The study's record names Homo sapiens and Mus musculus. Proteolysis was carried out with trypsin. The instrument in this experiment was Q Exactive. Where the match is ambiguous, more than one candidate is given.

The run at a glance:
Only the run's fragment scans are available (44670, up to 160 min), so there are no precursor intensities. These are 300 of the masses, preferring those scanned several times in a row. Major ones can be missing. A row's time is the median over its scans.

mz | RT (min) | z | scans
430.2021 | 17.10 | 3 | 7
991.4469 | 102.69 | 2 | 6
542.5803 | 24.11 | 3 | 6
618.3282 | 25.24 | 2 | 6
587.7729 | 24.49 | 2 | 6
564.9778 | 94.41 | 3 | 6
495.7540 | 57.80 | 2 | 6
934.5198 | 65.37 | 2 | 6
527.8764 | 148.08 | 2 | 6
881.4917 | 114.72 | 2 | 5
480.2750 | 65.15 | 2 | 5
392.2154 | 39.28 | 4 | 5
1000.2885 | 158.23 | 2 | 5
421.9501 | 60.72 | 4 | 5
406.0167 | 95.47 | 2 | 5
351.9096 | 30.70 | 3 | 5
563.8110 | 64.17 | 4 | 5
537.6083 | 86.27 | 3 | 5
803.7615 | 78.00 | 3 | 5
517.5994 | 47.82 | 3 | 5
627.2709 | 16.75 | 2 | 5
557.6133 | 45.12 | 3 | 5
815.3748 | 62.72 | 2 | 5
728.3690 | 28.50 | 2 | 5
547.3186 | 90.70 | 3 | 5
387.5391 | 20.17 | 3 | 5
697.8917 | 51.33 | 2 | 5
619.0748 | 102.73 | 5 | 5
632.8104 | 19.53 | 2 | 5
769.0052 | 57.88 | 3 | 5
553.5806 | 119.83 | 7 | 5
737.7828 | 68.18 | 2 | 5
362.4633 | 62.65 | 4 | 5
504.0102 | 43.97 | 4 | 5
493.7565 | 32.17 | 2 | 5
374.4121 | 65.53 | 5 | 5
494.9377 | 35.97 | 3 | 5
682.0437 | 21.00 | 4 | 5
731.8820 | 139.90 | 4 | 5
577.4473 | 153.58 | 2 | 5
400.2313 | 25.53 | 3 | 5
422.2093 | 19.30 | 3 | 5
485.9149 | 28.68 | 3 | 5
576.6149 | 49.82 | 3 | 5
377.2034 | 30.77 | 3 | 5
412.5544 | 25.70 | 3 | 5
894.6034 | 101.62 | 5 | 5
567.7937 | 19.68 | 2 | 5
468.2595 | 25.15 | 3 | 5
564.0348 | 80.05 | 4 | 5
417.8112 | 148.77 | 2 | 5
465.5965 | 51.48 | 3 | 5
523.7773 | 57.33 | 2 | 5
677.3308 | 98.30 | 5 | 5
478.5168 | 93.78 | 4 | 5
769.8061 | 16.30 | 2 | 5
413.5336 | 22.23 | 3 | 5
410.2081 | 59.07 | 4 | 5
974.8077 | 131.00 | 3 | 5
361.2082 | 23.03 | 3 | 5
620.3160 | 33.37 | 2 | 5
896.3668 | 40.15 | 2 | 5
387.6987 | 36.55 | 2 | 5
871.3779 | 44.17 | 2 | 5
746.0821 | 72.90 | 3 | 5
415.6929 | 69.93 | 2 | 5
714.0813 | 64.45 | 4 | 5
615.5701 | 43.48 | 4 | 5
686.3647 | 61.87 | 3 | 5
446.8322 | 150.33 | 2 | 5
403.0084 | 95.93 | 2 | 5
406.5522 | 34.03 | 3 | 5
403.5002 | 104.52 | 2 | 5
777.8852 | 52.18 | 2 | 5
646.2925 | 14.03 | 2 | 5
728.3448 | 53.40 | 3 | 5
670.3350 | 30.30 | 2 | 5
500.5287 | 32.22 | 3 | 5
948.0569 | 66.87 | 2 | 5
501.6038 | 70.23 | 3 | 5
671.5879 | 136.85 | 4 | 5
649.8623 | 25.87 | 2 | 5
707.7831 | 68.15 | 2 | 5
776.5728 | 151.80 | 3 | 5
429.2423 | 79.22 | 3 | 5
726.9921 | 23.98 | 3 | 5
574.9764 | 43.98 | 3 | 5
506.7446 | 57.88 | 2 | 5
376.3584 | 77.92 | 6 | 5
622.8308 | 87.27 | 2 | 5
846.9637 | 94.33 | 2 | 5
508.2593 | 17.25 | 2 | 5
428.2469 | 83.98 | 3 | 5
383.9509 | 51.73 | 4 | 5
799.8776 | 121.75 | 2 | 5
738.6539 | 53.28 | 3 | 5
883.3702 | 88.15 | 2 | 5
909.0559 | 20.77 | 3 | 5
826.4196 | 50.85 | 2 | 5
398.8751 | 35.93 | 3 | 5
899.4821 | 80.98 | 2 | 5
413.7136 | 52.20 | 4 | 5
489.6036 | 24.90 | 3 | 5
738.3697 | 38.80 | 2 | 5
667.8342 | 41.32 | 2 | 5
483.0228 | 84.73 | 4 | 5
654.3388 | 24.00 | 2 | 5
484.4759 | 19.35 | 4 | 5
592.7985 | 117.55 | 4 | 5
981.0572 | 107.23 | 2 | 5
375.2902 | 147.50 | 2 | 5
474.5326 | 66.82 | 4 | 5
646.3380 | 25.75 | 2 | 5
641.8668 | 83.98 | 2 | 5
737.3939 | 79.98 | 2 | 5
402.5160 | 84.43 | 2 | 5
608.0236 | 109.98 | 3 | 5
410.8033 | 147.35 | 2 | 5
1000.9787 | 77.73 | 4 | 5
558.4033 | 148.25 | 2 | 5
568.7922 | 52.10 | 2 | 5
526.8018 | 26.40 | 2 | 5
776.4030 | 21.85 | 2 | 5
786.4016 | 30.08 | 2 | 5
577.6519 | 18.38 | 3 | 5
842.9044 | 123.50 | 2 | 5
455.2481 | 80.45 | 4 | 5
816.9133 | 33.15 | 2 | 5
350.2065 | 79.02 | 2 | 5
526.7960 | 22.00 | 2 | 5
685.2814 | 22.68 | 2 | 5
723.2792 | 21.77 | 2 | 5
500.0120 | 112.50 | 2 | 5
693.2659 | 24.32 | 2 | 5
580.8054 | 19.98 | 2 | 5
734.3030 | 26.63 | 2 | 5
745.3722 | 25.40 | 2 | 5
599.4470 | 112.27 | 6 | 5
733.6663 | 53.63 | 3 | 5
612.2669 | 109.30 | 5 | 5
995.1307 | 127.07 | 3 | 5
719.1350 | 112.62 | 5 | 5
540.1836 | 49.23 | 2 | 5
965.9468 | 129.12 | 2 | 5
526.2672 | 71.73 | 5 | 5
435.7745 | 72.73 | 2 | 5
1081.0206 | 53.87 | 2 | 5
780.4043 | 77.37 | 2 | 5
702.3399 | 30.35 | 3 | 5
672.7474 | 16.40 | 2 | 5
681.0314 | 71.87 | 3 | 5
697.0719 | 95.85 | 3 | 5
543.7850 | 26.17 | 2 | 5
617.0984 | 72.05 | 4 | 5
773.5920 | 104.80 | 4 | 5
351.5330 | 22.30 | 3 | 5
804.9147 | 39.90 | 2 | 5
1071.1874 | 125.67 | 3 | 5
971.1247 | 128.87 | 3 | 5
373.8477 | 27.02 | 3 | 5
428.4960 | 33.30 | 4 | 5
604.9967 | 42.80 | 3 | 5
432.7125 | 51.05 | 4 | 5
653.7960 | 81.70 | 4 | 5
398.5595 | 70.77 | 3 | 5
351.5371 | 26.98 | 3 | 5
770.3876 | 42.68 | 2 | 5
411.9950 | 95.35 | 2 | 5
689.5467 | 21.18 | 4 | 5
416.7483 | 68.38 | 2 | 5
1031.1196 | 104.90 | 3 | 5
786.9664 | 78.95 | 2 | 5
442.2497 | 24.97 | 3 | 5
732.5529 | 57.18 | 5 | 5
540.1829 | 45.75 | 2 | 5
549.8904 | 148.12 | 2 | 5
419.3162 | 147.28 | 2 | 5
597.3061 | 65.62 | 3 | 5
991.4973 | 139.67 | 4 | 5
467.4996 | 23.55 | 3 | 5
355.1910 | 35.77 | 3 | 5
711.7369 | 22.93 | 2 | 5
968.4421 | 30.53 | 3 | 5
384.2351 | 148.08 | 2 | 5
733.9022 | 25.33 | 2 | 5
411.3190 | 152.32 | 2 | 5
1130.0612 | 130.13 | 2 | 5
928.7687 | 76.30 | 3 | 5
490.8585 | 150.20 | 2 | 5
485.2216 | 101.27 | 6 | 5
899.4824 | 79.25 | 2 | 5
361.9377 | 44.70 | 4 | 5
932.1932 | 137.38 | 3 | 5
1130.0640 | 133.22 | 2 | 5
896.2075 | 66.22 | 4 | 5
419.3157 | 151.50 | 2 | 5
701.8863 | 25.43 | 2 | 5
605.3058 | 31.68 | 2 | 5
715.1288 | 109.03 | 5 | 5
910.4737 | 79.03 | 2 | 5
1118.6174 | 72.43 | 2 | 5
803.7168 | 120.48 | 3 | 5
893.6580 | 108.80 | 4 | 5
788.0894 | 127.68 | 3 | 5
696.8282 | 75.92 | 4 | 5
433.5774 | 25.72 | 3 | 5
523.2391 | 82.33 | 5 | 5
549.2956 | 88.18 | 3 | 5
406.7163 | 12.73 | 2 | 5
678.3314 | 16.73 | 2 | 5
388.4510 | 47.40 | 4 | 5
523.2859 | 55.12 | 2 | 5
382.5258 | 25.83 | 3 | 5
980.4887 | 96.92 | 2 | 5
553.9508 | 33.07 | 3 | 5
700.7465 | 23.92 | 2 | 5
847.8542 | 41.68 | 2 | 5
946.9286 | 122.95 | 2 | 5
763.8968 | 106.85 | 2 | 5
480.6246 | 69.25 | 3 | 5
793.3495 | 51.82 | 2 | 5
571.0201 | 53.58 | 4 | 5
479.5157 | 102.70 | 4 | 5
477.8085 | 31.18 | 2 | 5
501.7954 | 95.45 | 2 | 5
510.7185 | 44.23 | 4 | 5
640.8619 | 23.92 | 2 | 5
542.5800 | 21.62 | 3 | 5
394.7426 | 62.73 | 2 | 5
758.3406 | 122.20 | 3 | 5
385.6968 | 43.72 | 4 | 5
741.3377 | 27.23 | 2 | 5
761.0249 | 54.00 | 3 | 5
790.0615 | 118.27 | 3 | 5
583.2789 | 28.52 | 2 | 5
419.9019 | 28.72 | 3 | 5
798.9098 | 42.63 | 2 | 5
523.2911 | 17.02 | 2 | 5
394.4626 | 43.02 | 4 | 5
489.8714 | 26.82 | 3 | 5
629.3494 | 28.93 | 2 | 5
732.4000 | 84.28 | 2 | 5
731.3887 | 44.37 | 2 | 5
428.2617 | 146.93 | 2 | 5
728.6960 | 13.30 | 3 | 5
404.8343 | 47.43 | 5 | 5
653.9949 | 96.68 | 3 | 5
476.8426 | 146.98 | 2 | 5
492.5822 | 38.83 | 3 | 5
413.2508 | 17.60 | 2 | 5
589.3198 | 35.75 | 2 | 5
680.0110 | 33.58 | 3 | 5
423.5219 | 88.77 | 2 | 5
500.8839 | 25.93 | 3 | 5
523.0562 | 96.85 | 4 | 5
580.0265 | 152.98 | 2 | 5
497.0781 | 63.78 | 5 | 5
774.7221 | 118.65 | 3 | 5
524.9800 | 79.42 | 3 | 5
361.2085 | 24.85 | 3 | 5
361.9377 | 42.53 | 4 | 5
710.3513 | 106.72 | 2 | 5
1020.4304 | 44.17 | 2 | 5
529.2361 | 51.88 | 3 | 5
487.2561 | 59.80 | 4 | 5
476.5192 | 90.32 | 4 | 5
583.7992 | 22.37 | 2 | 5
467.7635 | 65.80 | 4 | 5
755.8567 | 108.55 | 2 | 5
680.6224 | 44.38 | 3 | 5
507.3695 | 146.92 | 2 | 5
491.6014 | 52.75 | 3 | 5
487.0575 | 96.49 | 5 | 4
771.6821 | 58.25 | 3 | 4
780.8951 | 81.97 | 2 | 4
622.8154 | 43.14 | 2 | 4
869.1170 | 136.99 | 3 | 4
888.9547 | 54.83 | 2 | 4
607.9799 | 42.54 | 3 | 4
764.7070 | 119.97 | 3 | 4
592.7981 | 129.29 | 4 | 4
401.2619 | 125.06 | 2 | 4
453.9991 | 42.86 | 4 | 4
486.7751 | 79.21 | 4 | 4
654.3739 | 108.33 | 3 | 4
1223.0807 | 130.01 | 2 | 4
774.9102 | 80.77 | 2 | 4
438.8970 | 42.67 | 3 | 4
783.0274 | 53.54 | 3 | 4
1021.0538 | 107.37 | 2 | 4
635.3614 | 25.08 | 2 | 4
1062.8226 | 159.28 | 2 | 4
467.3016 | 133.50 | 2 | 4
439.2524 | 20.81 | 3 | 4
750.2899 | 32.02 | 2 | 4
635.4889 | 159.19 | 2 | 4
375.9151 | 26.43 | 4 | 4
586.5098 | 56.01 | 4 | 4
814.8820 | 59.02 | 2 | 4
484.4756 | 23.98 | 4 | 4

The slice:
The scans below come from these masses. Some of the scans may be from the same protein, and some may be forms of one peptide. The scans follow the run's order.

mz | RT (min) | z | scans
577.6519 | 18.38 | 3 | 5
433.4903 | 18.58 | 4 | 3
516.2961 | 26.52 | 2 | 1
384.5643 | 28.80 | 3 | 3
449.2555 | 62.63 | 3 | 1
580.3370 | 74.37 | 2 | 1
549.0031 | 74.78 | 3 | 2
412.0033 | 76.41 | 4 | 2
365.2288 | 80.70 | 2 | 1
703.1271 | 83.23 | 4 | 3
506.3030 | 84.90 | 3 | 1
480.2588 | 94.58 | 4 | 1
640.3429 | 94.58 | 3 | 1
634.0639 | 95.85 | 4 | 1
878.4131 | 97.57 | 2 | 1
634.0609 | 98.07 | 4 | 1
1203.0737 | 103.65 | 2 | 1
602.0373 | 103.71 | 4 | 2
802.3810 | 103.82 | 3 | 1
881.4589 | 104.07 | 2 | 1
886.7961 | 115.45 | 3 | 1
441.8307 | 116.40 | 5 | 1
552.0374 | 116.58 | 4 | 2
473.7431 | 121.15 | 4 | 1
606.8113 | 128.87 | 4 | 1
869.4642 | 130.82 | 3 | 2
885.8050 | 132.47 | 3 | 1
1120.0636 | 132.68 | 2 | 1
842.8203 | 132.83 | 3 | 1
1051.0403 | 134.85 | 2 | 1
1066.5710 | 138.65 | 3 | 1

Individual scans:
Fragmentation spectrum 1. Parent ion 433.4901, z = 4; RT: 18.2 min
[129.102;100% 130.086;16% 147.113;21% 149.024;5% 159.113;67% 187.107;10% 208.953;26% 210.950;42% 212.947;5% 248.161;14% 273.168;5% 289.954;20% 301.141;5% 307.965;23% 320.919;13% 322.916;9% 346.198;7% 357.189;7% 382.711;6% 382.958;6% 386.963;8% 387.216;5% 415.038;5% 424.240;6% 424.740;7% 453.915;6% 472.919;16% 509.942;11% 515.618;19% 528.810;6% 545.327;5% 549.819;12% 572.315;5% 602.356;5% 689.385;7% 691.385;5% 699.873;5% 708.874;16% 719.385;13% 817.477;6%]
First choice: SVKGGGGNEKKSGPTVTK, probability 99%
Protein: Probable ATP-dependent RNA helicase DDX46 (DDX46, Q7L014)
Interpreted peaks: 147.11 y1+; 248.16 y2+; 545.33 y5+; 273.17 y5++; 602.36 y6+; 689.39 y7+; 817.48 y8+; 453.92 y14+++; 708.87 y15++; 472.92 y15+++; 515.62 y16+++; 386.96 y16++++; 187.11 b2+; 129.10 y1-H2O+; 130.09 y1-NH3+; 528.81 y10-H2O++; 699.87 y15-H2O++; 159.11 a2+; 387.22 y16++++ isotope

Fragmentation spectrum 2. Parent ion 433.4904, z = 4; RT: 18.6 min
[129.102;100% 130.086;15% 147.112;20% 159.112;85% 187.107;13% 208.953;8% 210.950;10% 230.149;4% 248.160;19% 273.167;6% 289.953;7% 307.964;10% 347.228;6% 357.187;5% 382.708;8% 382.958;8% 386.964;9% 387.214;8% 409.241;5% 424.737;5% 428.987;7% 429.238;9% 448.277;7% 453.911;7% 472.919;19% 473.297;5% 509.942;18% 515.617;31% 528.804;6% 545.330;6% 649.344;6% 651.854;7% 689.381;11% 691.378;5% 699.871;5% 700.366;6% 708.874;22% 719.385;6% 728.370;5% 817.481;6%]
The same precursor as scan 1 and at about the same time. Shared peaks include that scan's y5++, y7+, y8+, y14+++, y15++, y15+++, y16+++ and y16++++.
First choice: SVKGGGGNEKKSGPTVTK, probability 99%
Protein: Probable ATP-dependent RNA helicase DDX46 (DDX46, Q7L014)
Interpreted peaks: 147.11 y1+; 248.16 y2+; 347.23 y3+; 448.28 y4+; 545.33 y5+; 273.17 y5++; 689.38 y7+; 817.48 y8+; 409.24 y8++; 651.85 y13++; 453.91 y14+++; 708.87 y15++; 472.92 y15+++; 515.62 y16+++; 386.96 y16++++; 187.11 b2+; 129.10 y1-H2O+; 130.09 y1-NH3+; 230.15 y2-H2O+; 528.80 y10-H2O++; 699.87 y15-H2O++; 700.37 y15-NH3++; 159.11 a2+; 428.99 prec-H2O++++; 387.21 y16++++ isotope; 429.24 prec-H2O++++ isotope

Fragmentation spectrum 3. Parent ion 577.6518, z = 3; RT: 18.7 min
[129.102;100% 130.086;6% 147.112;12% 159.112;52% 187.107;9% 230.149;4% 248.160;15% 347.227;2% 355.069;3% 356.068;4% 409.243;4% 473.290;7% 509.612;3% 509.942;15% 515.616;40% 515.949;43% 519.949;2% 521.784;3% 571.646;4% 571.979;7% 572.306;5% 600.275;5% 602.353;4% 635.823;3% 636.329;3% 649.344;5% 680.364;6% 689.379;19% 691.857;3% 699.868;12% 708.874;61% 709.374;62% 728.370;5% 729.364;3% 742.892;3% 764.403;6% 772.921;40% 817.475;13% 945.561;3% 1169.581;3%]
The same neutral mass as scan 2, at another charge and at about the same time. The peaks in common include that scan's y1+, y2+, y3+, y7+, y8+, y8++, y15++ and y16+++.
First choice: SVKGGGGNEKKSGPTVTK, probability 99%
Protein: Probable ATP-dependent RNA helicase DDX46 (DDX46, Q7L014)
Interpreted peaks: 147.11 y1+; 248.16 y2+; 347.23 y3+; 602.35 y6+; 689.38 y7+; 817.48 y8+; 409.24 y8++; 473.29 y9++; 680.36 y14++; 708.87 y15++; 772.92 y16++; 515.62 y16+++; 187.11 b2+; 521.78 b11++; 129.10 y1-H2O+; 130.09 y1-NH3+; 230.15 y2-H2O+; 699.87 y15-H2O++; 764.40 y16-NH3++; 1169.58 b13-NH3+; 159.11 a2+; 571.65 prec-H2O+++; 571.98 prec-NH3+++; 515.95 y16+++ isotope; 709.37 y15++ isotope

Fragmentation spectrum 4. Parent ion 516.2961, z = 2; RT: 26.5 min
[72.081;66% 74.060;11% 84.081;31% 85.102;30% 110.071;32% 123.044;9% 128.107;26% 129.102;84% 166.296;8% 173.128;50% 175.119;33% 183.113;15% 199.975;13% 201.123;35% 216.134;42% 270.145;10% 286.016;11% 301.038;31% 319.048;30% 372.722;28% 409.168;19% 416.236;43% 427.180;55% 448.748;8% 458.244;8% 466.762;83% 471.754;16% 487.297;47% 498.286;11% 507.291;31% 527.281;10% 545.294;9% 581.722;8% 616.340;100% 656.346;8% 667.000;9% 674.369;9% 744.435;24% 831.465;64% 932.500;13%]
First choice: VTSKEALQR, probability 99%
Protein: Probable ATP-dependent RNA helicase DDX46 (DDX46, Q7L014)
Interpreted peaks: 175.12 y1+; 487.30 y4+; 744.44 y6+; 372.72 y6++; 831.47 y7+; 416.24 y7++; 466.76 y8++; 201.12 b2+; 545.29 b5+; 458.24 y8-NH3++; 183.11 b2-H2O+; 270.15 b3-H2O+; 527.28 b5-H2O+; 173.13 a2+; 507.29 prec-H2O++; 216.13 internal SK; 72.08 imm(V); 74.06 imm(T); 84.08 imm(K-NH3)

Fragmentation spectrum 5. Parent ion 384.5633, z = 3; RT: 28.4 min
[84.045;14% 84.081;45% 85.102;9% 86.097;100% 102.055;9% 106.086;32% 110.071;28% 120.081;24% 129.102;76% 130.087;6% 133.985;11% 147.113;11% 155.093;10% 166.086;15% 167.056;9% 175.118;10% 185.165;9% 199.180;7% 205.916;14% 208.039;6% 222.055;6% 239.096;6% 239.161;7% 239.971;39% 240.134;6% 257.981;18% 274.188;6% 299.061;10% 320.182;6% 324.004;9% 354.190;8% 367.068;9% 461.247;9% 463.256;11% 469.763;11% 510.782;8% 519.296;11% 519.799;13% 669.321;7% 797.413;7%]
First choice: IIKKSSGFSGK, probability 99%
Protein: Probable ATP-dependent RNA helicase DDX46 (DDX46, Q7L014)
Interpreted peaks: 147.11 y1+; 669.32 y7+; 797.41 y8+; 463.26 y9++; 519.80 y10++; 129.10 y1-H2O+; 130.09 y1-NH3+; 199.18 a2+; 84.08 imm(K-NH3); 86.10 imm(L/I); 120.08 imm(F)

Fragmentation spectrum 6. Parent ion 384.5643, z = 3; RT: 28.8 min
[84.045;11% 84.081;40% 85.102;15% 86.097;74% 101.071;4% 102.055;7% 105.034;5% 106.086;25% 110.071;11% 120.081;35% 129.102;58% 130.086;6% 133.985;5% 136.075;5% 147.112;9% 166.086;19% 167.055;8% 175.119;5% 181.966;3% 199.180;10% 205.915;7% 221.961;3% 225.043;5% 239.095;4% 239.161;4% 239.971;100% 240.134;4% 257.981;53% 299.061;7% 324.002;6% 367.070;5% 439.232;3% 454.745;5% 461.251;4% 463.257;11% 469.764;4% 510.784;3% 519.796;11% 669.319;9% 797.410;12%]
The same precursor as scan 5 and at about the same time. Recurring here: that scan's y1+, y7+, y8+, y9++ and y10++.
First choice: IIKKSSGFSGK, probability 99%
Protein: Probable ATP-dependent RNA helicase DDX46 (DDX46, Q7L014)
Interpreted peaks: 147.11 y1+; 669.32 y7+; 797.41 y8+; 463.26 y9++; 519.80 y10++; 129.10 y1-H2O+; 130.09 y1-NH3+; 454.75 y9-NH3++; 199.18 a2+; 84.08 imm(K-NH3); 86.10 imm(L/I); 120.08 imm(F)

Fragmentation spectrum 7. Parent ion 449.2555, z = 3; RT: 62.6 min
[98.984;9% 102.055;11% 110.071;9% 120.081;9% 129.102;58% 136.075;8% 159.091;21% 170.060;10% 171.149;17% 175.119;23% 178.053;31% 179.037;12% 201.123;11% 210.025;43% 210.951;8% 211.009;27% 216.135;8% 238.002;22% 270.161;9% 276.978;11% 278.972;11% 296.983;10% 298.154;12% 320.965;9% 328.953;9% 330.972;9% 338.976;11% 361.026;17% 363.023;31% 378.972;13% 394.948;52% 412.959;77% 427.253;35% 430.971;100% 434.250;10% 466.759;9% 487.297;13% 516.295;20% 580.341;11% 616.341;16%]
Relative to scan 4, the neutral mass is about 314.17 Da heavier. The peaks in common include that scan's y1+, y4+ and y8++.
First choice: WKVTSKEALQR, probability 90%
Protein: Probable ATP-dependent RNA helicase DDX46 (DDX46, Q7L014)
Interpreted peaks: 175.12 y1+; 487.30 y4+; 616.34 y5+; 466.76 y8++; 516.30 y9++; 580.34 y10++; 298.15 b2-NH3+; 102.06 imm(E); 159.09 imm(W)

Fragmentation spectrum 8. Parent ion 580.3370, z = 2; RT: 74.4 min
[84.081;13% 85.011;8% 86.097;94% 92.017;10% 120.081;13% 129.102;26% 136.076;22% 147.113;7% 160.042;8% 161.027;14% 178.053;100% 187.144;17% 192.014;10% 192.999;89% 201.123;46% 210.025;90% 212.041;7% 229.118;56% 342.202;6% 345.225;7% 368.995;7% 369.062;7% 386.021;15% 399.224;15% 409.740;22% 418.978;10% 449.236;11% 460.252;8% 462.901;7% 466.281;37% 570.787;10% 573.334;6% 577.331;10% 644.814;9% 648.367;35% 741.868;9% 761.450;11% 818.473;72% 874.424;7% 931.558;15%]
First choice: DLIGIAKTGSGK, probability 99%
Protein: Probable ATP-dependent RNA helicase DDX46 (DDX46, Q7L014)
Interpreted peaks: 147.11 y1+; 449.24 y5+; 577.33 y6+; 648.37 y7+; 761.45 y8+; 818.47 y9+; 409.74 y9++; 931.56 y10+; 466.28 y10++; 229.12 b2+; 342.20 b3+; 399.22 b4+; 129.10 y1-H2O+; 201.12 a2+; 84.08 imm(K-NH3); 86.10 imm(L/I)

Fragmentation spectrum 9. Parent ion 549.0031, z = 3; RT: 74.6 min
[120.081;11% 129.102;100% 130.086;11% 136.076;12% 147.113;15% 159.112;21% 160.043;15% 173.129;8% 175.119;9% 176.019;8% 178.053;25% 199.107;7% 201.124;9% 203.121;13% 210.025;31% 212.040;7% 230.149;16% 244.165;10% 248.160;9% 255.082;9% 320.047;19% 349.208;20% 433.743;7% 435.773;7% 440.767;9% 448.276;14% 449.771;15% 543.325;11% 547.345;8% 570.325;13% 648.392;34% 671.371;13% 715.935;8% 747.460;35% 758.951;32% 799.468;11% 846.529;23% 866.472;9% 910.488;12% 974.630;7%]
First choice: KSGPTVTKVVTVVTTK, probability 99%
Protein: Probable ATP-dependent RNA helicase DDX46 (DDX46, Q7L014)
Interpreted peaks: 147.11 y1+; 248.16 y2+; 349.21 y3+; 448.28 y4+; 547.35 y5+; 648.39 y6+; 747.46 y7+; 846.53 y8+; 974.63 y9+; 758.95 y15++; 570.33 b6+; 671.37 b7+; 799.47 b8+; 449.77 b9++; 129.10 y1-H2O+; 130.09 y1-NH3+; 230.15 y2-H2O+; 199.11 b2-NH3+; 440.77 b9-H2O++; 543.33 prec-NH3+++; 173.13 internal TV-CO; 201.12 internal TV

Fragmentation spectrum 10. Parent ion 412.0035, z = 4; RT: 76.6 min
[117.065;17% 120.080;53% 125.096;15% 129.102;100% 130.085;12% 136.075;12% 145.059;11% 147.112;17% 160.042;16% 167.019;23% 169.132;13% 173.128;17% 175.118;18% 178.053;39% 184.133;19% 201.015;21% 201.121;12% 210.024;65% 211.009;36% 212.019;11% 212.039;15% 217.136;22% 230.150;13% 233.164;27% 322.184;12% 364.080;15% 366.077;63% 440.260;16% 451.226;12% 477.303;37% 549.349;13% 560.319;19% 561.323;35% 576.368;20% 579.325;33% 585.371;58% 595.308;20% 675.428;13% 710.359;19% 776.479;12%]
First choice: SGPTVTKVVTVVTTKK, probability 90%
Protein: Probable ATP-dependent RNA helicase DDX46 (DDX46, Q7L014)
Interpreted peaks: 147.11 y1+; 477.30 y4+; 576.37 y5+; 675.43 y6+; 776.48 y7+; 145.06 b2+; 129.10 y1-H2O+; 130.09 y1-NH3+; 230.15 y4-H2O++; 117.07 a2+

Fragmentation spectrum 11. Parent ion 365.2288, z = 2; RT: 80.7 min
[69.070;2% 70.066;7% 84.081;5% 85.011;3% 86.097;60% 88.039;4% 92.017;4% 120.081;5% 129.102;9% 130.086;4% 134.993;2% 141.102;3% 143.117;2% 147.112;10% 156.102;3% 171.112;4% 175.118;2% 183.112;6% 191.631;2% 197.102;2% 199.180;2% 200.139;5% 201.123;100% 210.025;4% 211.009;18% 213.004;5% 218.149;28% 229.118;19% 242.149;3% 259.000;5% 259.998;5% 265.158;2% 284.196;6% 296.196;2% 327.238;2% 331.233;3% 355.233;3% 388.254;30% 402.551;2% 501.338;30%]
Compared with scan 8, this peptide measures about 430.22 Da lighter. Recurring here: that scan's b2+ and y1+. Moved by the same mass: that scan's y7+ to 218.15 (y2+ here), y8+ to 331.23 (y3+ here), y9+ to 388.25 (y4+ here), y10+ to 501.34 (y5+ here).
First choice: DLIGIAK, probability 98%
Protein: Probable ATP-dependent RNA helicase DDX46 (DDX46, Q7L014)
Interpreted peaks: 147.11 y1+; 218.15 y2+; 331.23 y3+; 388.25 y4+; 501.34 y5+; 229.12 b2+; 129.10 y1-H2O+; 130.09 y1-NH3+; 200.14 y2-H2O+; 88.04 a1+; 201.12 a2+; 143.12 internal IG-CO; 171.11 internal IG; 242.15 internal GIA; 284.20 internal LIG; 355.23 internal IGIA; 84.08 imm(K-NH3); 86.10 imm(L/I)

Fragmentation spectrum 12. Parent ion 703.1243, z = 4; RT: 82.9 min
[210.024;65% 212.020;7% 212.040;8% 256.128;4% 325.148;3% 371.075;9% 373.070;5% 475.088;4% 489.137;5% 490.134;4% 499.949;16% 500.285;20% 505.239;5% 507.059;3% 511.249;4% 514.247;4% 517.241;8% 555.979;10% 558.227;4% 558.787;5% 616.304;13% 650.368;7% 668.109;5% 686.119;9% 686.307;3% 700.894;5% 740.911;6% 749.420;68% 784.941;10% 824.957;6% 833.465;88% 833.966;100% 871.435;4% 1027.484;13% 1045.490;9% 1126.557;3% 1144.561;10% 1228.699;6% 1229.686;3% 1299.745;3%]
First choice: VKDMAAPGTSSVPAPTAGNAEKLEIAKR, probability 90%
Protein: Probable ATP-dependent RNA helicase DDX46 (DDX46, Q7L014)
Interpreted peaks: 1228.70 y11+; 1299.75 y12+; 650.37 y12++; 700.89 y13++; 749.42 y14++; 499.95 y14+++; 784.94 y15++; 833.47 y16++; 555.98 y16+++; 616.30 b6+; 871.44 b9+; 1045.49 b11+; 1144.56 b12+; 740.91 y14-NH3++; 824.96 y16-NH3++; 1027.48 b11-H2O+; 514.25 b11-H2O++; 1126.56 b12-H2O+; 256.13 internal PGT; 500.29 y14+++ isotope; 833.97 y16++ isotope

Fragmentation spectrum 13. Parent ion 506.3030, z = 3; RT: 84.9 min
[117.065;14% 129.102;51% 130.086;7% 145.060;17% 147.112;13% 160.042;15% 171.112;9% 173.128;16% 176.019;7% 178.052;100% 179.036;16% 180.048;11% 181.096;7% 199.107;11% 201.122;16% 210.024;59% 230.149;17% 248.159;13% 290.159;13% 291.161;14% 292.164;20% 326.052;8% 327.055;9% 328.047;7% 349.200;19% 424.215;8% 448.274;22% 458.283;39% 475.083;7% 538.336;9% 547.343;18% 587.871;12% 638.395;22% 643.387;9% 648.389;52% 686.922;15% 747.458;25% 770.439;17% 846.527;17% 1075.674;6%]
Compared with scan 10, this peptide measures about 128.10 Da lighter. The peaks in common include that scan's b2+ and y1+. Shifted by that mass: scan 10's y5+ to 448.27 (y4+ here), y6+ to 547.34 (y5+ here), y7+ to 648.39 (y6+ here).
First choice: SGPTVTKVVTVVTTK, probability 99%
Protein: Probable ATP-dependent RNA helicase DDX46 (DDX46, Q7L014)
Interpreted peaks: 147.11 y1+; 248.16 y2+; 448.27 y4+; 547.34 y5+; 648.39 y6+; 747.46 y7+; 846.53 y8+; 1075.67 y10+; 538.34 y10++; 587.87 y11++; 638.40 y12++; 686.92 y13++; 458.28 y13+++; 145.06 b2+; 770.44 b8+; 129.10 y1-H2O+; 130.09 y1-NH3+; 230.15 y2-H2O+; 424.22 b5-H2O+; 117.07 a2+

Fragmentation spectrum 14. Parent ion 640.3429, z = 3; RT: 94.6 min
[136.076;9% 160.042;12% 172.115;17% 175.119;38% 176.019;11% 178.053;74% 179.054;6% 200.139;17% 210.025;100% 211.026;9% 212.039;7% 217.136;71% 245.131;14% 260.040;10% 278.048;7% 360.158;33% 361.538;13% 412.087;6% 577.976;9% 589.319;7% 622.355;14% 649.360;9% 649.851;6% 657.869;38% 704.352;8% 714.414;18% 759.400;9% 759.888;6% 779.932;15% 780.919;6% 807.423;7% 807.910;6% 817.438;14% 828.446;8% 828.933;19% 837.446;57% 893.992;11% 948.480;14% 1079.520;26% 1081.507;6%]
First choice: MIDMLAANSGRVTNLRR via the M+1 peak, probability 90%
Protein: Probable ATP-dependent RNA helicase DDX46 (DDX46, Q7L014)
Interpreted peaks: 175.12 y1+; 622.36 y11++; 657.87 y12++; 714.41 y13++; 779.93 y14++; 837.45 y15++; 893.99 y16++; 245.13 b2+; 360.16 b3+; 649.36 y12-NH3++; 828.45 y15-H2O++; 828.93 y15-NH3++; 217.14 a2+

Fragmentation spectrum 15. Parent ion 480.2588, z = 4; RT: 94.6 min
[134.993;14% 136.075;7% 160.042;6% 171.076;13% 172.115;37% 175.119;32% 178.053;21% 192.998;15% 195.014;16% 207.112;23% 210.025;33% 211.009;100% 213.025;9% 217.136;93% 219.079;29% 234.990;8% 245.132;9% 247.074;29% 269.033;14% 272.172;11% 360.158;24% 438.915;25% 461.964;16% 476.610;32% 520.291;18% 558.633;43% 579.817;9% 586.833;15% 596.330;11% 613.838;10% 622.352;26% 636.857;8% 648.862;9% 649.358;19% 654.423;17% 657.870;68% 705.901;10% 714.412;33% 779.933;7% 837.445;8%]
First choice: MIDMLAANSGRVTNLRR, probability 99%
Protein: Probable ATP-dependent RNA helicase DDX46 (DDX46, Q7L014)
Interpreted peaks: 175.12 y1+; 586.83 y10++; 622.35 y11++; 657.87 y12++; 438.92 y12+++; 714.41 y13++; 476.61 y13+++; 779.93 y14++; 520.29 y14+++; 837.45 y15++; 558.63 y15+++; 596.33 y16+++; 245.13 b2+; 360.16 b3+; 613.84 y11-NH3++; 648.86 y12-H2O++; 649.36 y12-NH3++; 705.90 y13-NH3++; 217.14 a2+; 219.08 internal DM-CO; 247.07 internal DM

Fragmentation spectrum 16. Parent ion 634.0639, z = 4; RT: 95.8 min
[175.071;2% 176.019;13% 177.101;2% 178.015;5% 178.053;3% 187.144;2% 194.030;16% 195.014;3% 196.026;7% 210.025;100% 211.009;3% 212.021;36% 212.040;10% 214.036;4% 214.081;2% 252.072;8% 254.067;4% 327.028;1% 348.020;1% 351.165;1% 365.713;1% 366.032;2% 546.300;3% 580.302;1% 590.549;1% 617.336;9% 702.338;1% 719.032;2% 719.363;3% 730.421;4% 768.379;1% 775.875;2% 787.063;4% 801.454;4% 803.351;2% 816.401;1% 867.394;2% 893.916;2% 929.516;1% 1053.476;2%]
First choice: SSGFSGKGFKFDETEQALANERK, probability 90%
Protein: Probable ATP-dependent RNA helicase DDX46 (DDX46, Q7L014)
Interpreted peaks: 546.30 y4+; 617.34 y5+; 730.42 y6+; 365.71 y6++; 801.45 y7+; 929.52 y8+; 580.30 y10++; 702.34 y12++; 775.88 y13++; 719.03 y19+++; 787.06 y21+++; 590.55 y21++++; 175.07 b2+; 214.08 b3-H2O+; 719.36 y19+++ isotope

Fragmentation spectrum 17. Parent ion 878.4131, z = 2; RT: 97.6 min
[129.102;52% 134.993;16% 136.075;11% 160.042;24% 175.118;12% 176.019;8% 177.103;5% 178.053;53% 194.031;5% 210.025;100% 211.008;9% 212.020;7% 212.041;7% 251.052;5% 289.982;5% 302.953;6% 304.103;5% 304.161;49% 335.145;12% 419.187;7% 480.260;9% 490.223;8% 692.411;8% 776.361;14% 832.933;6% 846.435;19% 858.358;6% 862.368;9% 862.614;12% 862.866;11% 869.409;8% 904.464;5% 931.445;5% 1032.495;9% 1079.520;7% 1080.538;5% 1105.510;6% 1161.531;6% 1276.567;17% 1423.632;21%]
First choice: GFKFDETEQALAN[Deamidated]ER, probability 99%
Protein: Probable ATP-dependent RNA helicase DDX46 (DDX46, Q7L014)
Interpreted peaks: 175.12 y1+; 304.16 y2+; 419.19 y3+; 490.22 y4+; 931.45 y8+; 1032.50 y9+; 1161.53 y10+; 1276.57 y11+; 1423.63 y12+; 776.36 y13++; 480.26 b4+; 177.10 a2+; 869.41 prec-H2O++

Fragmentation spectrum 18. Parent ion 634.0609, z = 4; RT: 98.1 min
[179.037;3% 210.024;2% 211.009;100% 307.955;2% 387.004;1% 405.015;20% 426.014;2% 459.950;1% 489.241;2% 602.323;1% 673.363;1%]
First choice: KSSGFSGKGFKFDETEQALANER, probability 60% / another sequence or form, probability 40%
Protein: Probable ATP-dependent RNA helicase DDX46 (DDX46, Q7L014), if the peptide is right
Interpreted peaks: 489.24 y4+; 602.32 y5+; 673.36 y6+

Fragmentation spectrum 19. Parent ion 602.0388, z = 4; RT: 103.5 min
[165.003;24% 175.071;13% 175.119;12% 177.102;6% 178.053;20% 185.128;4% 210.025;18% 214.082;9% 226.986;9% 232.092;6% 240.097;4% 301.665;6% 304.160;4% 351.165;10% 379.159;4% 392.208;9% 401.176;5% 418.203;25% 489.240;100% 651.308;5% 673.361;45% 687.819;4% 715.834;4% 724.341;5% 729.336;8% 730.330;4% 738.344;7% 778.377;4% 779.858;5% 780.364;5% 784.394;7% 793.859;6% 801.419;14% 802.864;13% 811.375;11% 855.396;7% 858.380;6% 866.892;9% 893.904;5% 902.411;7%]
Against scan 16, the neutral mass is about 128.10 Da lighter. Recurring here: scan 16's b2+. Moved by the same mass, divided by the ion's charge: that scan's y4+ to 418.20 (y3+ here), y5+ to 489.24 (y4+ here), y6++ to 301.67 (y5++ here), y7+ to 673.36 (y6+ here), y8+ to 801.42 (y7+ here).
First choice: SSGFSGKGFKFDETEQALANER, probability 99%
Protein: Probable ATP-dependent RNA helicase DDX46 (DDX46, Q7L014)
Interpreted peaks: 175.12 y1+; 304.16 y2+; 418.20 y3+; 489.24 y4+; 301.67 y5++; 673.36 y6+; 801.42 y7+; 175.07 b2+; 232.09 b3+; 379.16 b4+; 651.31 b7+; 855.40 b9+; 687.82 b13++; 738.34 b14++; 802.86 b15++; 866.89 b16++; 902.41 b17++; 401.18 y3-NH3+; 784.39 y7-NH3+; 392.21 y7-H2O++; 214.08 b3-H2O+; 729.34 b14-H2O++; 793.86 b15-H2O++; 858.38 b16-NH3++; 893.90 b17-NH3++; 351.17 a4+; 185.13 internal AL

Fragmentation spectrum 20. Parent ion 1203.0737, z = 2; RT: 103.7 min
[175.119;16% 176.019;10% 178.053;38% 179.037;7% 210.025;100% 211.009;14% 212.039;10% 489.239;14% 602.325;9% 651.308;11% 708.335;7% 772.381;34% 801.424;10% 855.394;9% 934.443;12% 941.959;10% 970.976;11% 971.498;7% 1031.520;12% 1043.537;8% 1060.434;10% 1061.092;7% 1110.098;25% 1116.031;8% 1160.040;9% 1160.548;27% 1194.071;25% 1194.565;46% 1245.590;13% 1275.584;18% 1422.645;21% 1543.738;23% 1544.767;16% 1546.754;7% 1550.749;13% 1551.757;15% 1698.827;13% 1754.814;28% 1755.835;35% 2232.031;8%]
Same neutral mass as scan 19, at another charge and at about the same time. Shared peaks include scan 19's b7+, b9+, y1+, y4+ and y7+.
First choice: SSGFSGKGFKFDETEQALANER, probability 99%
Protein: Probable ATP-dependent RNA helicase DDX46 (DDX46, Q7L014)
Interpreted peaks: 175.12 y1+; 489.24 y4+; 602.33 y5+; 801.42 y7+; 1031.52 y9+; 1160.55 y10+; 1275.58 y11+; 1422.65 y12+; 1550.75 y13+; 1754.81 y15+; 941.96 y16++; 651.31 b7+; 708.34 b8+; 855.39 b9+; 1245.59 b12+; 1116.03 b21++; 1194.07 prec-H2O++; 1194.57 prec-NH3++; 1551.76 y13+ isotope

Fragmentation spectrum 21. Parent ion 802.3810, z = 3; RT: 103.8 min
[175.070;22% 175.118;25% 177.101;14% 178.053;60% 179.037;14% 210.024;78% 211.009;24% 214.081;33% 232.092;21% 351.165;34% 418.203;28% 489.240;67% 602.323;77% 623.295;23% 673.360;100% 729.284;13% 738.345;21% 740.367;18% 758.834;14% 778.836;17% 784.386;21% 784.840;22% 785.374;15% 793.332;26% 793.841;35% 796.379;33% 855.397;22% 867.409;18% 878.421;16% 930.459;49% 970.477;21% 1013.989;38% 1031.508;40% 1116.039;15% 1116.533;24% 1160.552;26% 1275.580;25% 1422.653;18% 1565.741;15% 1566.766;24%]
Same neutral mass as scan 19, at another charge and at about the same time. Recurring here: scan 19's b2+, b3+, b9+, b14++, y1+, y3+, y4+ and y6+.
First choice: SSGFSGKGFKFDETEQALANER, probability 99%
Protein: Probable ATP-dependent RNA helicase DDX46 (DDX46, Q7L014)
Interpreted peaks: 175.12 y1+; 418.20 y3+; 489.24 y4+; 602.32 y5+; 673.36 y6+; 930.46 y8+; 1031.51 y9+; 1160.55 y10+; 1275.58 y11+; 1422.65 y12+; 970.48 y17++; 1013.99 y18++; 1116.04 y20++; 175.07 b2+; 232.09 b3+; 855.40 b9+; 623.30 b12++; 738.35 b14++; 784.39 y7-NH3+; 214.08 b3-H2O+; 796.38 prec-H2O+++; 1116.53 y20++ isotope

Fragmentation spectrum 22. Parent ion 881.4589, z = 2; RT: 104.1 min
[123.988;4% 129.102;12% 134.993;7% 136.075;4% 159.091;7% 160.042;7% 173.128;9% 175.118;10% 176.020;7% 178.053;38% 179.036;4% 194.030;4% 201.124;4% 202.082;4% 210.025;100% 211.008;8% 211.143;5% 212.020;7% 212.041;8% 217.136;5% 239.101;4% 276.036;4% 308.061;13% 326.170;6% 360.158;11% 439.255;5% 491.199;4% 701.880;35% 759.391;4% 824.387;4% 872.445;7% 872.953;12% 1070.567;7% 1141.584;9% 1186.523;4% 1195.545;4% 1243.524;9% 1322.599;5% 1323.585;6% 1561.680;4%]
Against scan 15, the neutral mass is about 156.10 Da lighter. The peaks in common include that scan's b3+ and y1+. Moved by the same mass, divided by the ion's charge: scan 15's y14++ to 701.88 (y13++ here), y15++ to 759.39 (y14++ here).
First choice: MIDMLAANSGRVTNLR, probability 90%
Protein: Probable ATP-dependent RNA helicase DDX46 (DDX46, Q7L014)
Interpreted peaks: 175.12 y1+; 701.88 y13++; 759.39 y14++; 360.16 b3+; 491.20 b4+; 1070.57 y10-NH3+; 217.14 a2+; 872.45 prec-H2O++; 872.95 prec-H2O++ isotope

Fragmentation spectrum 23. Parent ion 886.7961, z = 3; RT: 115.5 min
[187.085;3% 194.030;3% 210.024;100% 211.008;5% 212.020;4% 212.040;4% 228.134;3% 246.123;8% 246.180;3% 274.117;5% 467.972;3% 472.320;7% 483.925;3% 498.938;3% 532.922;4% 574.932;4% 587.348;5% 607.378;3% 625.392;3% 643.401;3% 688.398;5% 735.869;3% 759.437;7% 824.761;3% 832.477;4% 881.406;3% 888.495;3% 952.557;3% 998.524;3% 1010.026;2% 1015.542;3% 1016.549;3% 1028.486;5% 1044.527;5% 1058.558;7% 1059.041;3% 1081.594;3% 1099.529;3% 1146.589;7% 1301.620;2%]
First choice: INAQKNLGIESQDVMQQATN[Deamidated]AILR via the M+2 peak, probability 60% / another sequence or form, probability 40%
Protein: Probable ATP-dependent RNA helicase DDX46 (DDX46, Q7L014), if the peptide is right
Interpreted peaks: 472.32 y4+; 587.35 y5+; 688.40 y6+; 759.44 y7+; 1015.54 y9+; 1146.59 y10+; 228.13 b2+; 952.56 b9+; 1081.59 b10+; 998.52 y9-NH3+; 735.87 y13-H2O++; 1016.55 y9+ isotope

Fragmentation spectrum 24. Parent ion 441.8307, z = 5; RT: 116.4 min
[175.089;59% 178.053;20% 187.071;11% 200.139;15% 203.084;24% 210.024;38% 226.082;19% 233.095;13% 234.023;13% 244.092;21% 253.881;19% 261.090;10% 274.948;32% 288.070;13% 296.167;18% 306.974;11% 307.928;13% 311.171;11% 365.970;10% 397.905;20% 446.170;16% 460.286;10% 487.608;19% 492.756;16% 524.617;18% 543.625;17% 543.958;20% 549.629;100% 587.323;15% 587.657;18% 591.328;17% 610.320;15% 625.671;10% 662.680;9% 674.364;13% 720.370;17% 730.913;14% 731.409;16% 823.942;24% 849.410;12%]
First choice: AMENIGELKKEIEEMKQGK, probability 99%
Protein: Probable ATP-dependent RNA helicase DDX46 (DDX46, Q7L014)
Interpreted peaks: 460.29 y4+; 591.33 y5+; 296.17 y5++; 720.37 y6+; 849.41 y7+; 610.32 y10++; 674.36 y11++; 730.91 y12++; 487.61 y12+++; 823.94 y14++; 549.63 y14+++; 587.32 y15+++; 203.08 b2+; 446.17 b4+; 175.09 a2+; 187.07 internal GE; 226.08 internal EN-H2O; 233.10 internal ME-CO; 244.09 internal EN; 261.09 internal ME; 587.66 y15+++ isotope; 731.41 y12++ isotope

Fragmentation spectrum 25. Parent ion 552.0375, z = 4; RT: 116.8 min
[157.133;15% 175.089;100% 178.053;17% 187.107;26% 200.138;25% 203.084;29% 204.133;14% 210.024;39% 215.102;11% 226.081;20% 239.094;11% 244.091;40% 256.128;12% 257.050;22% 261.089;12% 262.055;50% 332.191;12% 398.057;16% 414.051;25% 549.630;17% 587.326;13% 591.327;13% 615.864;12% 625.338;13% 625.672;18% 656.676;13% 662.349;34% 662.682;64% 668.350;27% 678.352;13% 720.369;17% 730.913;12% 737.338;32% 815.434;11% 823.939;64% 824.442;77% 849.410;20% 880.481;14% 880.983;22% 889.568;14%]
Same neutral mass as scan 24, in a different charge state and at about the same time. Recurring here: that scan's b2+, y5+, y6+, y7+, y12++, y14++, y14+++ and y15+++.
First choice: AMENIGELKKEIEEMKQGK, probability 99%
Protein: Probable ATP-dependent RNA helicase DDX46 (DDX46, Q7L014)
Interpreted peaks: 204.13 y2+; 332.19 y3+; 591.33 y5+; 720.37 y6+; 849.41 y7+; 730.91 y12++; 823.94 y14++; 549.63 y14+++; 880.48 y15++; 587.33 y15+++; 625.34 y16+++; 668.35 y17+++; 203.08 b2+; 187.11 y2-NH3+; 815.43 y14-NH3++; 175.09 a2+; 625.67 y16+++ isotope; 824.44 y14++ isotope; 880.98 y15++ isotope

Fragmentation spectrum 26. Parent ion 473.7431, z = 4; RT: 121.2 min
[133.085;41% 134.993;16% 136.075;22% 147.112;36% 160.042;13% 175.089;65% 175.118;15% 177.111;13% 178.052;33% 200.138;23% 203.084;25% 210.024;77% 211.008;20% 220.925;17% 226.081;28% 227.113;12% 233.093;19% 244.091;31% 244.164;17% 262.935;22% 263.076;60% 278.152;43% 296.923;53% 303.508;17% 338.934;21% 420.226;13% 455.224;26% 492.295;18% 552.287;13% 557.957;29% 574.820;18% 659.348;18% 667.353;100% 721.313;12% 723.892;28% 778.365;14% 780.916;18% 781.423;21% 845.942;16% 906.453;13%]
Relative to scan 24, the neutral mass is about 313.17 Da lighter. Recurring here: scan 24's b2+. Shifted by that mass, divided by the ion's charge: that scan's y4+ to 147.11 (y1+ here), y5+ to 278.15 (y2+ here), y14++ to 667.35 (y11++ here).
First choice: AMENIGELKKEIEEMK, probability 99%
Protein: Probable ATP-dependent RNA helicase DDX46 (DDX46, Q7L014)
Interpreted peaks: 147.11 y1+; 278.15 y2+; 778.37 y6+; 906.45 y7+; 667.35 y11++; 723.89 y12++; 780.92 y13++; 203.08 b2+; 175.09 a2+; 781.42 y13++ isotope

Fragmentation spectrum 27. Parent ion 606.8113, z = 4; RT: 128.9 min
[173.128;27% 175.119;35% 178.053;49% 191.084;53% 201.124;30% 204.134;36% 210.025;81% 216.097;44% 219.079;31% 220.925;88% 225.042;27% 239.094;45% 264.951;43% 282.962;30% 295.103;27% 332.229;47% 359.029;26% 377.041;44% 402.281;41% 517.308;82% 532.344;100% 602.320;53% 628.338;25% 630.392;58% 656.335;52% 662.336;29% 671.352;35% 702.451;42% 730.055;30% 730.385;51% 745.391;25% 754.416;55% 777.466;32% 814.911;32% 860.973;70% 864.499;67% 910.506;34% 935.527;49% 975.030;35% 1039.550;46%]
First choice: MSQEEVNVFRLEMEGITVKGK, probability 99%
Protein: Probable ATP-dependent RNA helicase DDX46 (DDX46, Q7L014)
Interpreted peaks: 204.13 y2+; 332.23 y3+; 532.34 y5+; 702.45 y7+; 754.42 y13++; 860.97 y15++; 910.51 y16++; 975.03 y17++; 1039.55 y18++; 219.08 b2+; 191.08 a2+
Further peaks fit a co-eluting peptide: EREQIKSLNNQFASFIDKVR (4+, m/z 606.33): 175.12 y1+; 402.28 y3+; 517.31 y4+; 630.39 y5+; 656.34 b5+; 777.47 y6+; 935.53 y8+

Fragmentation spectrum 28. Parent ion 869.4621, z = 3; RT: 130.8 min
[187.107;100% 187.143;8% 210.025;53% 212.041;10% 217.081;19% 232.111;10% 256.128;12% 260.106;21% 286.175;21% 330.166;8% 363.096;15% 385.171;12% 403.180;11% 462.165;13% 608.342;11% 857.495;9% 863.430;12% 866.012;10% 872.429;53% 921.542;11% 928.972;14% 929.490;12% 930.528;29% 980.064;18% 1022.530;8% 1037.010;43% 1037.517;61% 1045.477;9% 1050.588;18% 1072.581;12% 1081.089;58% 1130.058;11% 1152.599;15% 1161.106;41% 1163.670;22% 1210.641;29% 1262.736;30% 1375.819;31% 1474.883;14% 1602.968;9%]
First choice: SVVC[Carbamidomethyl]SDVEQQVIVIEEEKKFLK, probability 99%
Protein: Probable ATP-dependent RNA helicase DDX46 (DDX46, Q7L014)
Interpreted peaks: 921.54 y7+; 1050.59 y8+; 1163.67 y9+; 1262.74 y10+; 1375.82 y11+; 1474.88 y12+; 1602.97 y13+; 866.01 y14++; 930.53 y15++; 980.06 y16++; 1081.09 y18++; 1161.11 y19++; 1210.64 y20++; 187.11 b2+; 286.18 b3+; 857.50 y14-NH3++; 1072.58 y18-NH3++; 1152.60 y19-NH3++; 232.11 internal VC[Carbamidomethyl]-CO; 260.11 internal VC[Carbamidomethyl]; 363.10 internal C[Carbamidomethyl]SD; 462.17 internal VC[Carbamidomethyl]SD

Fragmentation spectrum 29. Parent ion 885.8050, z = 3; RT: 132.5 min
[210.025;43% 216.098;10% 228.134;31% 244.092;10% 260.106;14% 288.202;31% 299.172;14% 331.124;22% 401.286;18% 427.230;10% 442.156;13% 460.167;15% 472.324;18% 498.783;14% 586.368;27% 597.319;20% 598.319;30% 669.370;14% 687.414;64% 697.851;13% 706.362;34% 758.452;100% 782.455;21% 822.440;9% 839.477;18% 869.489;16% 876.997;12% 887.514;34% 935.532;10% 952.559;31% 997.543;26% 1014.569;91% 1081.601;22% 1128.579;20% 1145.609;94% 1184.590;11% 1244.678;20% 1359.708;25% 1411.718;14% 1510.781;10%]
First choice: INAQKNLGIESQDVMQQATNAILR, probability 99%
Protein: Probable ATP-dependent RNA helicase DDX46 (DDX46, Q7L014)
Interpreted peaks: 288.20 y2+; 401.29 y3+; 472.32 y4+; 586.37 y5+; 687.41 y6+; 758.45 y7+; 1014.57 y9+; 1145.61 y10+; 1244.68 y11+; 1359.71 y12+; 228.13 b2+; 299.17 b3+; 427.23 b4+; 669.37 b6+; 782.46 b7+; 839.48 b8+; 952.56 b9+; 1081.60 b10+; 1411.72 b13+; 706.36 b13++; 1510.78 b14+; 1184.59 b22++; 869.49 y8-NH3+; 997.54 y9-NH3+; 498.78 y9-H2O++; 1128.58 y10-NH3+; 822.44 b8-NH3+; 935.53 b9-NH3+; 697.85 b13-NH3++; 216.10 internal SQ; 244.09 internal QD; 260.11 internal MQ; 331.12 internal SQD; 460.17 internal ESQD

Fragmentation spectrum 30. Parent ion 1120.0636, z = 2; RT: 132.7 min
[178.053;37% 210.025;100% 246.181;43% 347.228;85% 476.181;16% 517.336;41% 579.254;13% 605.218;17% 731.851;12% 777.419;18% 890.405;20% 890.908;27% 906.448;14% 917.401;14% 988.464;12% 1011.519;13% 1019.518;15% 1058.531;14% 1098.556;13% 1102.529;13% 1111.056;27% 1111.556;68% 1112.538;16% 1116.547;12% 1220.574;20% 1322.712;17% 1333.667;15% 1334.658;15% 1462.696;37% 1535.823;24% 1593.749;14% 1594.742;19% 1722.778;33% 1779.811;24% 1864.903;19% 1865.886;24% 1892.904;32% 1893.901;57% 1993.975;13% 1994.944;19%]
First choice: MSQEEVNVFRLEMEGITVK, probability 99%
Protein: Probable ATP-dependent RNA helicase DDX46 (DDX46, Q7L014)
Interpreted peaks: 246.18 y2+; 347.23 y3+; 517.34 y5+; 777.42 y7+; 906.45 y8+; 1322.71 y11+; 1535.82 y13+; 476.18 b4+; 605.22 b5+; 917.40 b8+; 1220.57 b10+; 1333.67 b11+; 1462.70 b12+; 731.85 b12++; 1593.75 b13+; 1722.78 b14+; 1779.81 b15+; 890.41 b15++; 1892.90 b16+; 988.46 b17-H2O++; 1864.90 a16+; 1111.06 prec-H2O++; 1111.56 prec-NH3++; 890.91 b15++ isotope; 1594.74 b13+ isotope; 1893.90 b16+ isotope

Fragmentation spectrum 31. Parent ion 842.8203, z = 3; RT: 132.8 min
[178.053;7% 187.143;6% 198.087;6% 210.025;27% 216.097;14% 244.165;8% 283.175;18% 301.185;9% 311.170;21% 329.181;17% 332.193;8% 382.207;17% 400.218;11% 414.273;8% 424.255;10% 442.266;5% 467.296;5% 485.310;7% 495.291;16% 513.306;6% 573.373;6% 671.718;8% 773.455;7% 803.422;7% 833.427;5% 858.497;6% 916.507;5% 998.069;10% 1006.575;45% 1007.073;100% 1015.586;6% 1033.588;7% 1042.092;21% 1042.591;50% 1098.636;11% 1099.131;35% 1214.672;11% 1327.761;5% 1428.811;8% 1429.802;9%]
First choice: GGTILAPTVSAKTIAEQLAEKINAK via the M+2 peak, probability 90%
Protein: Probable ATP-dependent RNA helicase DDX46 (DDX46, Q7L014)
Interpreted peaks: 332.19 y3+; 573.37 y5+; 773.46 y7+; 1214.67 y11+; 1327.76 y12+; 1428.81 y13+; 1006.58 y19++; 1042.09 y20++; 1098.64 y21++; 216.10 b3+; 329.18 b4+; 442.27 b5+; 513.31 b6+; 998.07 y19-NH3++; 1033.59 y20-NH3++; 198.09 b3-H2O+; 311.17 b4-H2O+; 424.26 b5-H2O+; 495.29 b6-H2O+; 301.19 a4+; 414.27 a5+; 485.31 a6+; 1007.07 y19++ isotope; 1042.59 y20++ isotope; 1099.13 y21++ isotope; 1429.80 y13+ isotope

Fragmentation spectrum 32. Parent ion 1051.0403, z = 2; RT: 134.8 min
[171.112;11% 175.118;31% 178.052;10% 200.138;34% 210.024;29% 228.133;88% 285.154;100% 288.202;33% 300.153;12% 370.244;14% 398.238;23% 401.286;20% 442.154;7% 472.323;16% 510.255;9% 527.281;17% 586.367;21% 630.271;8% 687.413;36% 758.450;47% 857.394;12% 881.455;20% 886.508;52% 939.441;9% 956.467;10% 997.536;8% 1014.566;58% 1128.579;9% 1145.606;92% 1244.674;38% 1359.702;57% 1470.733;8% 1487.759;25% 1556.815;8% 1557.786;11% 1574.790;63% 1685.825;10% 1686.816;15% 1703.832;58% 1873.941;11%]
Compared with scan 29, this peptide measures about 554.33 Da lighter. Shared peaks include scan 29's y4+, y5+, y6+, y7+, y9+, y10+, y11+ and y12+. Moved by the same mass: scan 29's b7+ to 228.13 (b2+ here), b8+ to 285.15 (b3+ here), b9+ to 398.24 (b4+ here), b10+ to 527.28 (b5+ here), b13+ to 857.39 (b8+ here).
First choice: NLGIESQDVMQQATNAILR, probability 99%
Protein: Probable ATP-dependent RNA helicase DDX46 (DDX46, Q7L014)
Interpreted peaks: 175.12 y1+; 288.20 y2+; 401.29 y3+; 472.32 y4+; 586.37 y5+; 687.41 y6+; 758.45 y7+; 886.51 y8+; 1014.57 y9+; 1145.61 y10+; 1244.67 y11+; 1359.70 y12+; 1487.76 y13+; 1574.79 y14+; 1703.83 y15+; 1873.94 y17+; 228.13 b2+; 285.15 b3+; 398.24 b4+; 527.28 b5+; 857.39 b8+; 956.47 b9+; 997.54 y9-NH3+; 1128.58 y10-NH3+; 1470.73 y13-NH3+; 1685.83 y15-H2O+; 1686.82 y15-NH3+; 510.26 b5-NH3+; 939.44 b9-NH3+; 200.14 a2+; 370.24 a4+; 171.11 internal LG; 300.15 internal GIE

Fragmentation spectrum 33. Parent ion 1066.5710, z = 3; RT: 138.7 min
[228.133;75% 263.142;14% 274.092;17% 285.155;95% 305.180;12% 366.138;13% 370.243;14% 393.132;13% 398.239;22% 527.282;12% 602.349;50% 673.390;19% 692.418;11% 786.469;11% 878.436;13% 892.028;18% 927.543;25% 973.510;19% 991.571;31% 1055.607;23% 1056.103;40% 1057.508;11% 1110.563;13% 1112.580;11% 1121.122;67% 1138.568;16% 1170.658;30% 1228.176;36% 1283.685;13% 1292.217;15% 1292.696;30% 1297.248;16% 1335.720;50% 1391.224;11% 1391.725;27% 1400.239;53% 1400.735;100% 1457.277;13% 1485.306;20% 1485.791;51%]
First choice: NLGIESQDVMQQATNAILRGGTILAPTVSAK via the M+1 peak, probability 98%
Protein: Probable ATP-dependent RNA helicase DDX46 (DDX46, Q7L014)
Interpreted peaks: 305.18 y3+; 602.35 y6+; 673.39 y7+; 786.47 y8+; 692.42 y14++; 892.03 y18++; 927.54 y19++; 991.57 y20++; 1055.61 y21++; 1121.12 y22++; 1170.66 y23++; 1228.18 y24++; 1292.22 y25++; 1335.72 y26++; 1400.24 y27++; 1485.31 y29++; 228.13 b2+; 285.16 b3+; 398.24 b4+; 527.28 b5+; 1283.69 y25-NH3++; 1391.22 y27-H2O++; 1391.73 y27-NH3++; 370.24 a4+; 1056.10 y21++ isotope; 1400.74 y27++ isotope

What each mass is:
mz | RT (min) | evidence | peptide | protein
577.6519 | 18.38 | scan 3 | SVKGGGGNEKKSGPTVTK | DDX46
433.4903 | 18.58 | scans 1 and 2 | SVKGGGGNEKKSGPTVTK | DDX46
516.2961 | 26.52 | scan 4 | VTSKEALQR | DDX46
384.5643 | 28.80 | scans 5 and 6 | IIKKSSGFSGK | DDX46
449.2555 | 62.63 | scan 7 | WKVTSKEALQR | DDX46
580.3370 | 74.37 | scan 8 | DLIGIAKTGSGK | DDX46
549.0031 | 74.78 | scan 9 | KSGPTVTKVVTVVTTK | DDX46
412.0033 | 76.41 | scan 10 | SGPTVTKVVTVVTTKK | DDX46
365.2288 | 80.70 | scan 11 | DLIGIAK | DDX46
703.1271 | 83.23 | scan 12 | VKDMAAPGTSSVPAPTAGNAEKLEIAKR | DDX46
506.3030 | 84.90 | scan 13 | SGPTVTKVVTVVTTK | DDX46
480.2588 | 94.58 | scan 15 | MIDMLAANSGRVTNLRR | DDX46
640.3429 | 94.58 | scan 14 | MIDMLAANSGRVTNLRR via the M+1 peak | DDX46
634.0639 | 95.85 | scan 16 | SSGFSGKGFKFDETEQALANERK | DDX46
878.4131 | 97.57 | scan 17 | GFKFDETEQALAN[Deamidated]ER | DDX46
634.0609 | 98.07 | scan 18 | KSSGFSGKGFKFDETEQALANER (uncertain) | DDX46, if the peptide is right
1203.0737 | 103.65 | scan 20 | SSGFSGKGFKFDETEQALANER | DDX46
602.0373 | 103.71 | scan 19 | SSGFSGKGFKFDETEQALANER | DDX46
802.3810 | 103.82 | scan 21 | SSGFSGKGFKFDETEQALANER | DDX46
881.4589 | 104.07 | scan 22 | MIDMLAANSGRVTNLR | DDX46
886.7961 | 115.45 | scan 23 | INAQKNLGIESQDVMQQATN[Deamidated]AILR via the M+2 peak (uncertain) | DDX46, if the peptide is right
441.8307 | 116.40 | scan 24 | AMENIGELKKEIEEMKQGK | DDX46
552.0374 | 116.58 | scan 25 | AMENIGELKKEIEEMKQGK | DDX46
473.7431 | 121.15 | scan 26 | AMENIGELKKEIEEMK | DDX46
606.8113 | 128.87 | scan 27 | MSQEEVNVFRLEMEGITVKGK | DDX46
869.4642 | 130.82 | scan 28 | SVVC[Carbamidomethyl]SDVEQQVIVIEEEKKFLK | DDX46
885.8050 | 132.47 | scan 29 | INAQKNLGIESQDVMQQATNAILR | DDX46
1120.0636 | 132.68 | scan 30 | MSQEEVNVFRLEMEGITVK | DDX46
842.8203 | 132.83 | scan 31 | GGTILAPTVSAKTIAEQLAEKINAK via the M+2 peak | DDX46
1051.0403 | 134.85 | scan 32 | NLGIESQDVMQQATNAILR | DDX46
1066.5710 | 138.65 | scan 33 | NLGIESQDVMQQATNAILRGGTILAPTVSAK via the M+1 peak | DDX46

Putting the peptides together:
- Scans 1, 2, 3, 4, 5, 6, 7, 8, 9, 10, 11, 12, 13, 14, 15, 16, 17, 19, 20, 21, 22, 24, 25, 26, 27, 28, 29, 30, 31, 32 and 33: 24 peptides of Probable ATP-dependent RNA helicase DDX46 (DDX46, Q7L014). These scans cover residues 178-196, 246-272, 345-365, 411-422, 506-522, 587-608, 766-792, 827-854, 859-907 and 947-957 of its 1031 residues. Scans 18 and 23 may belong here too.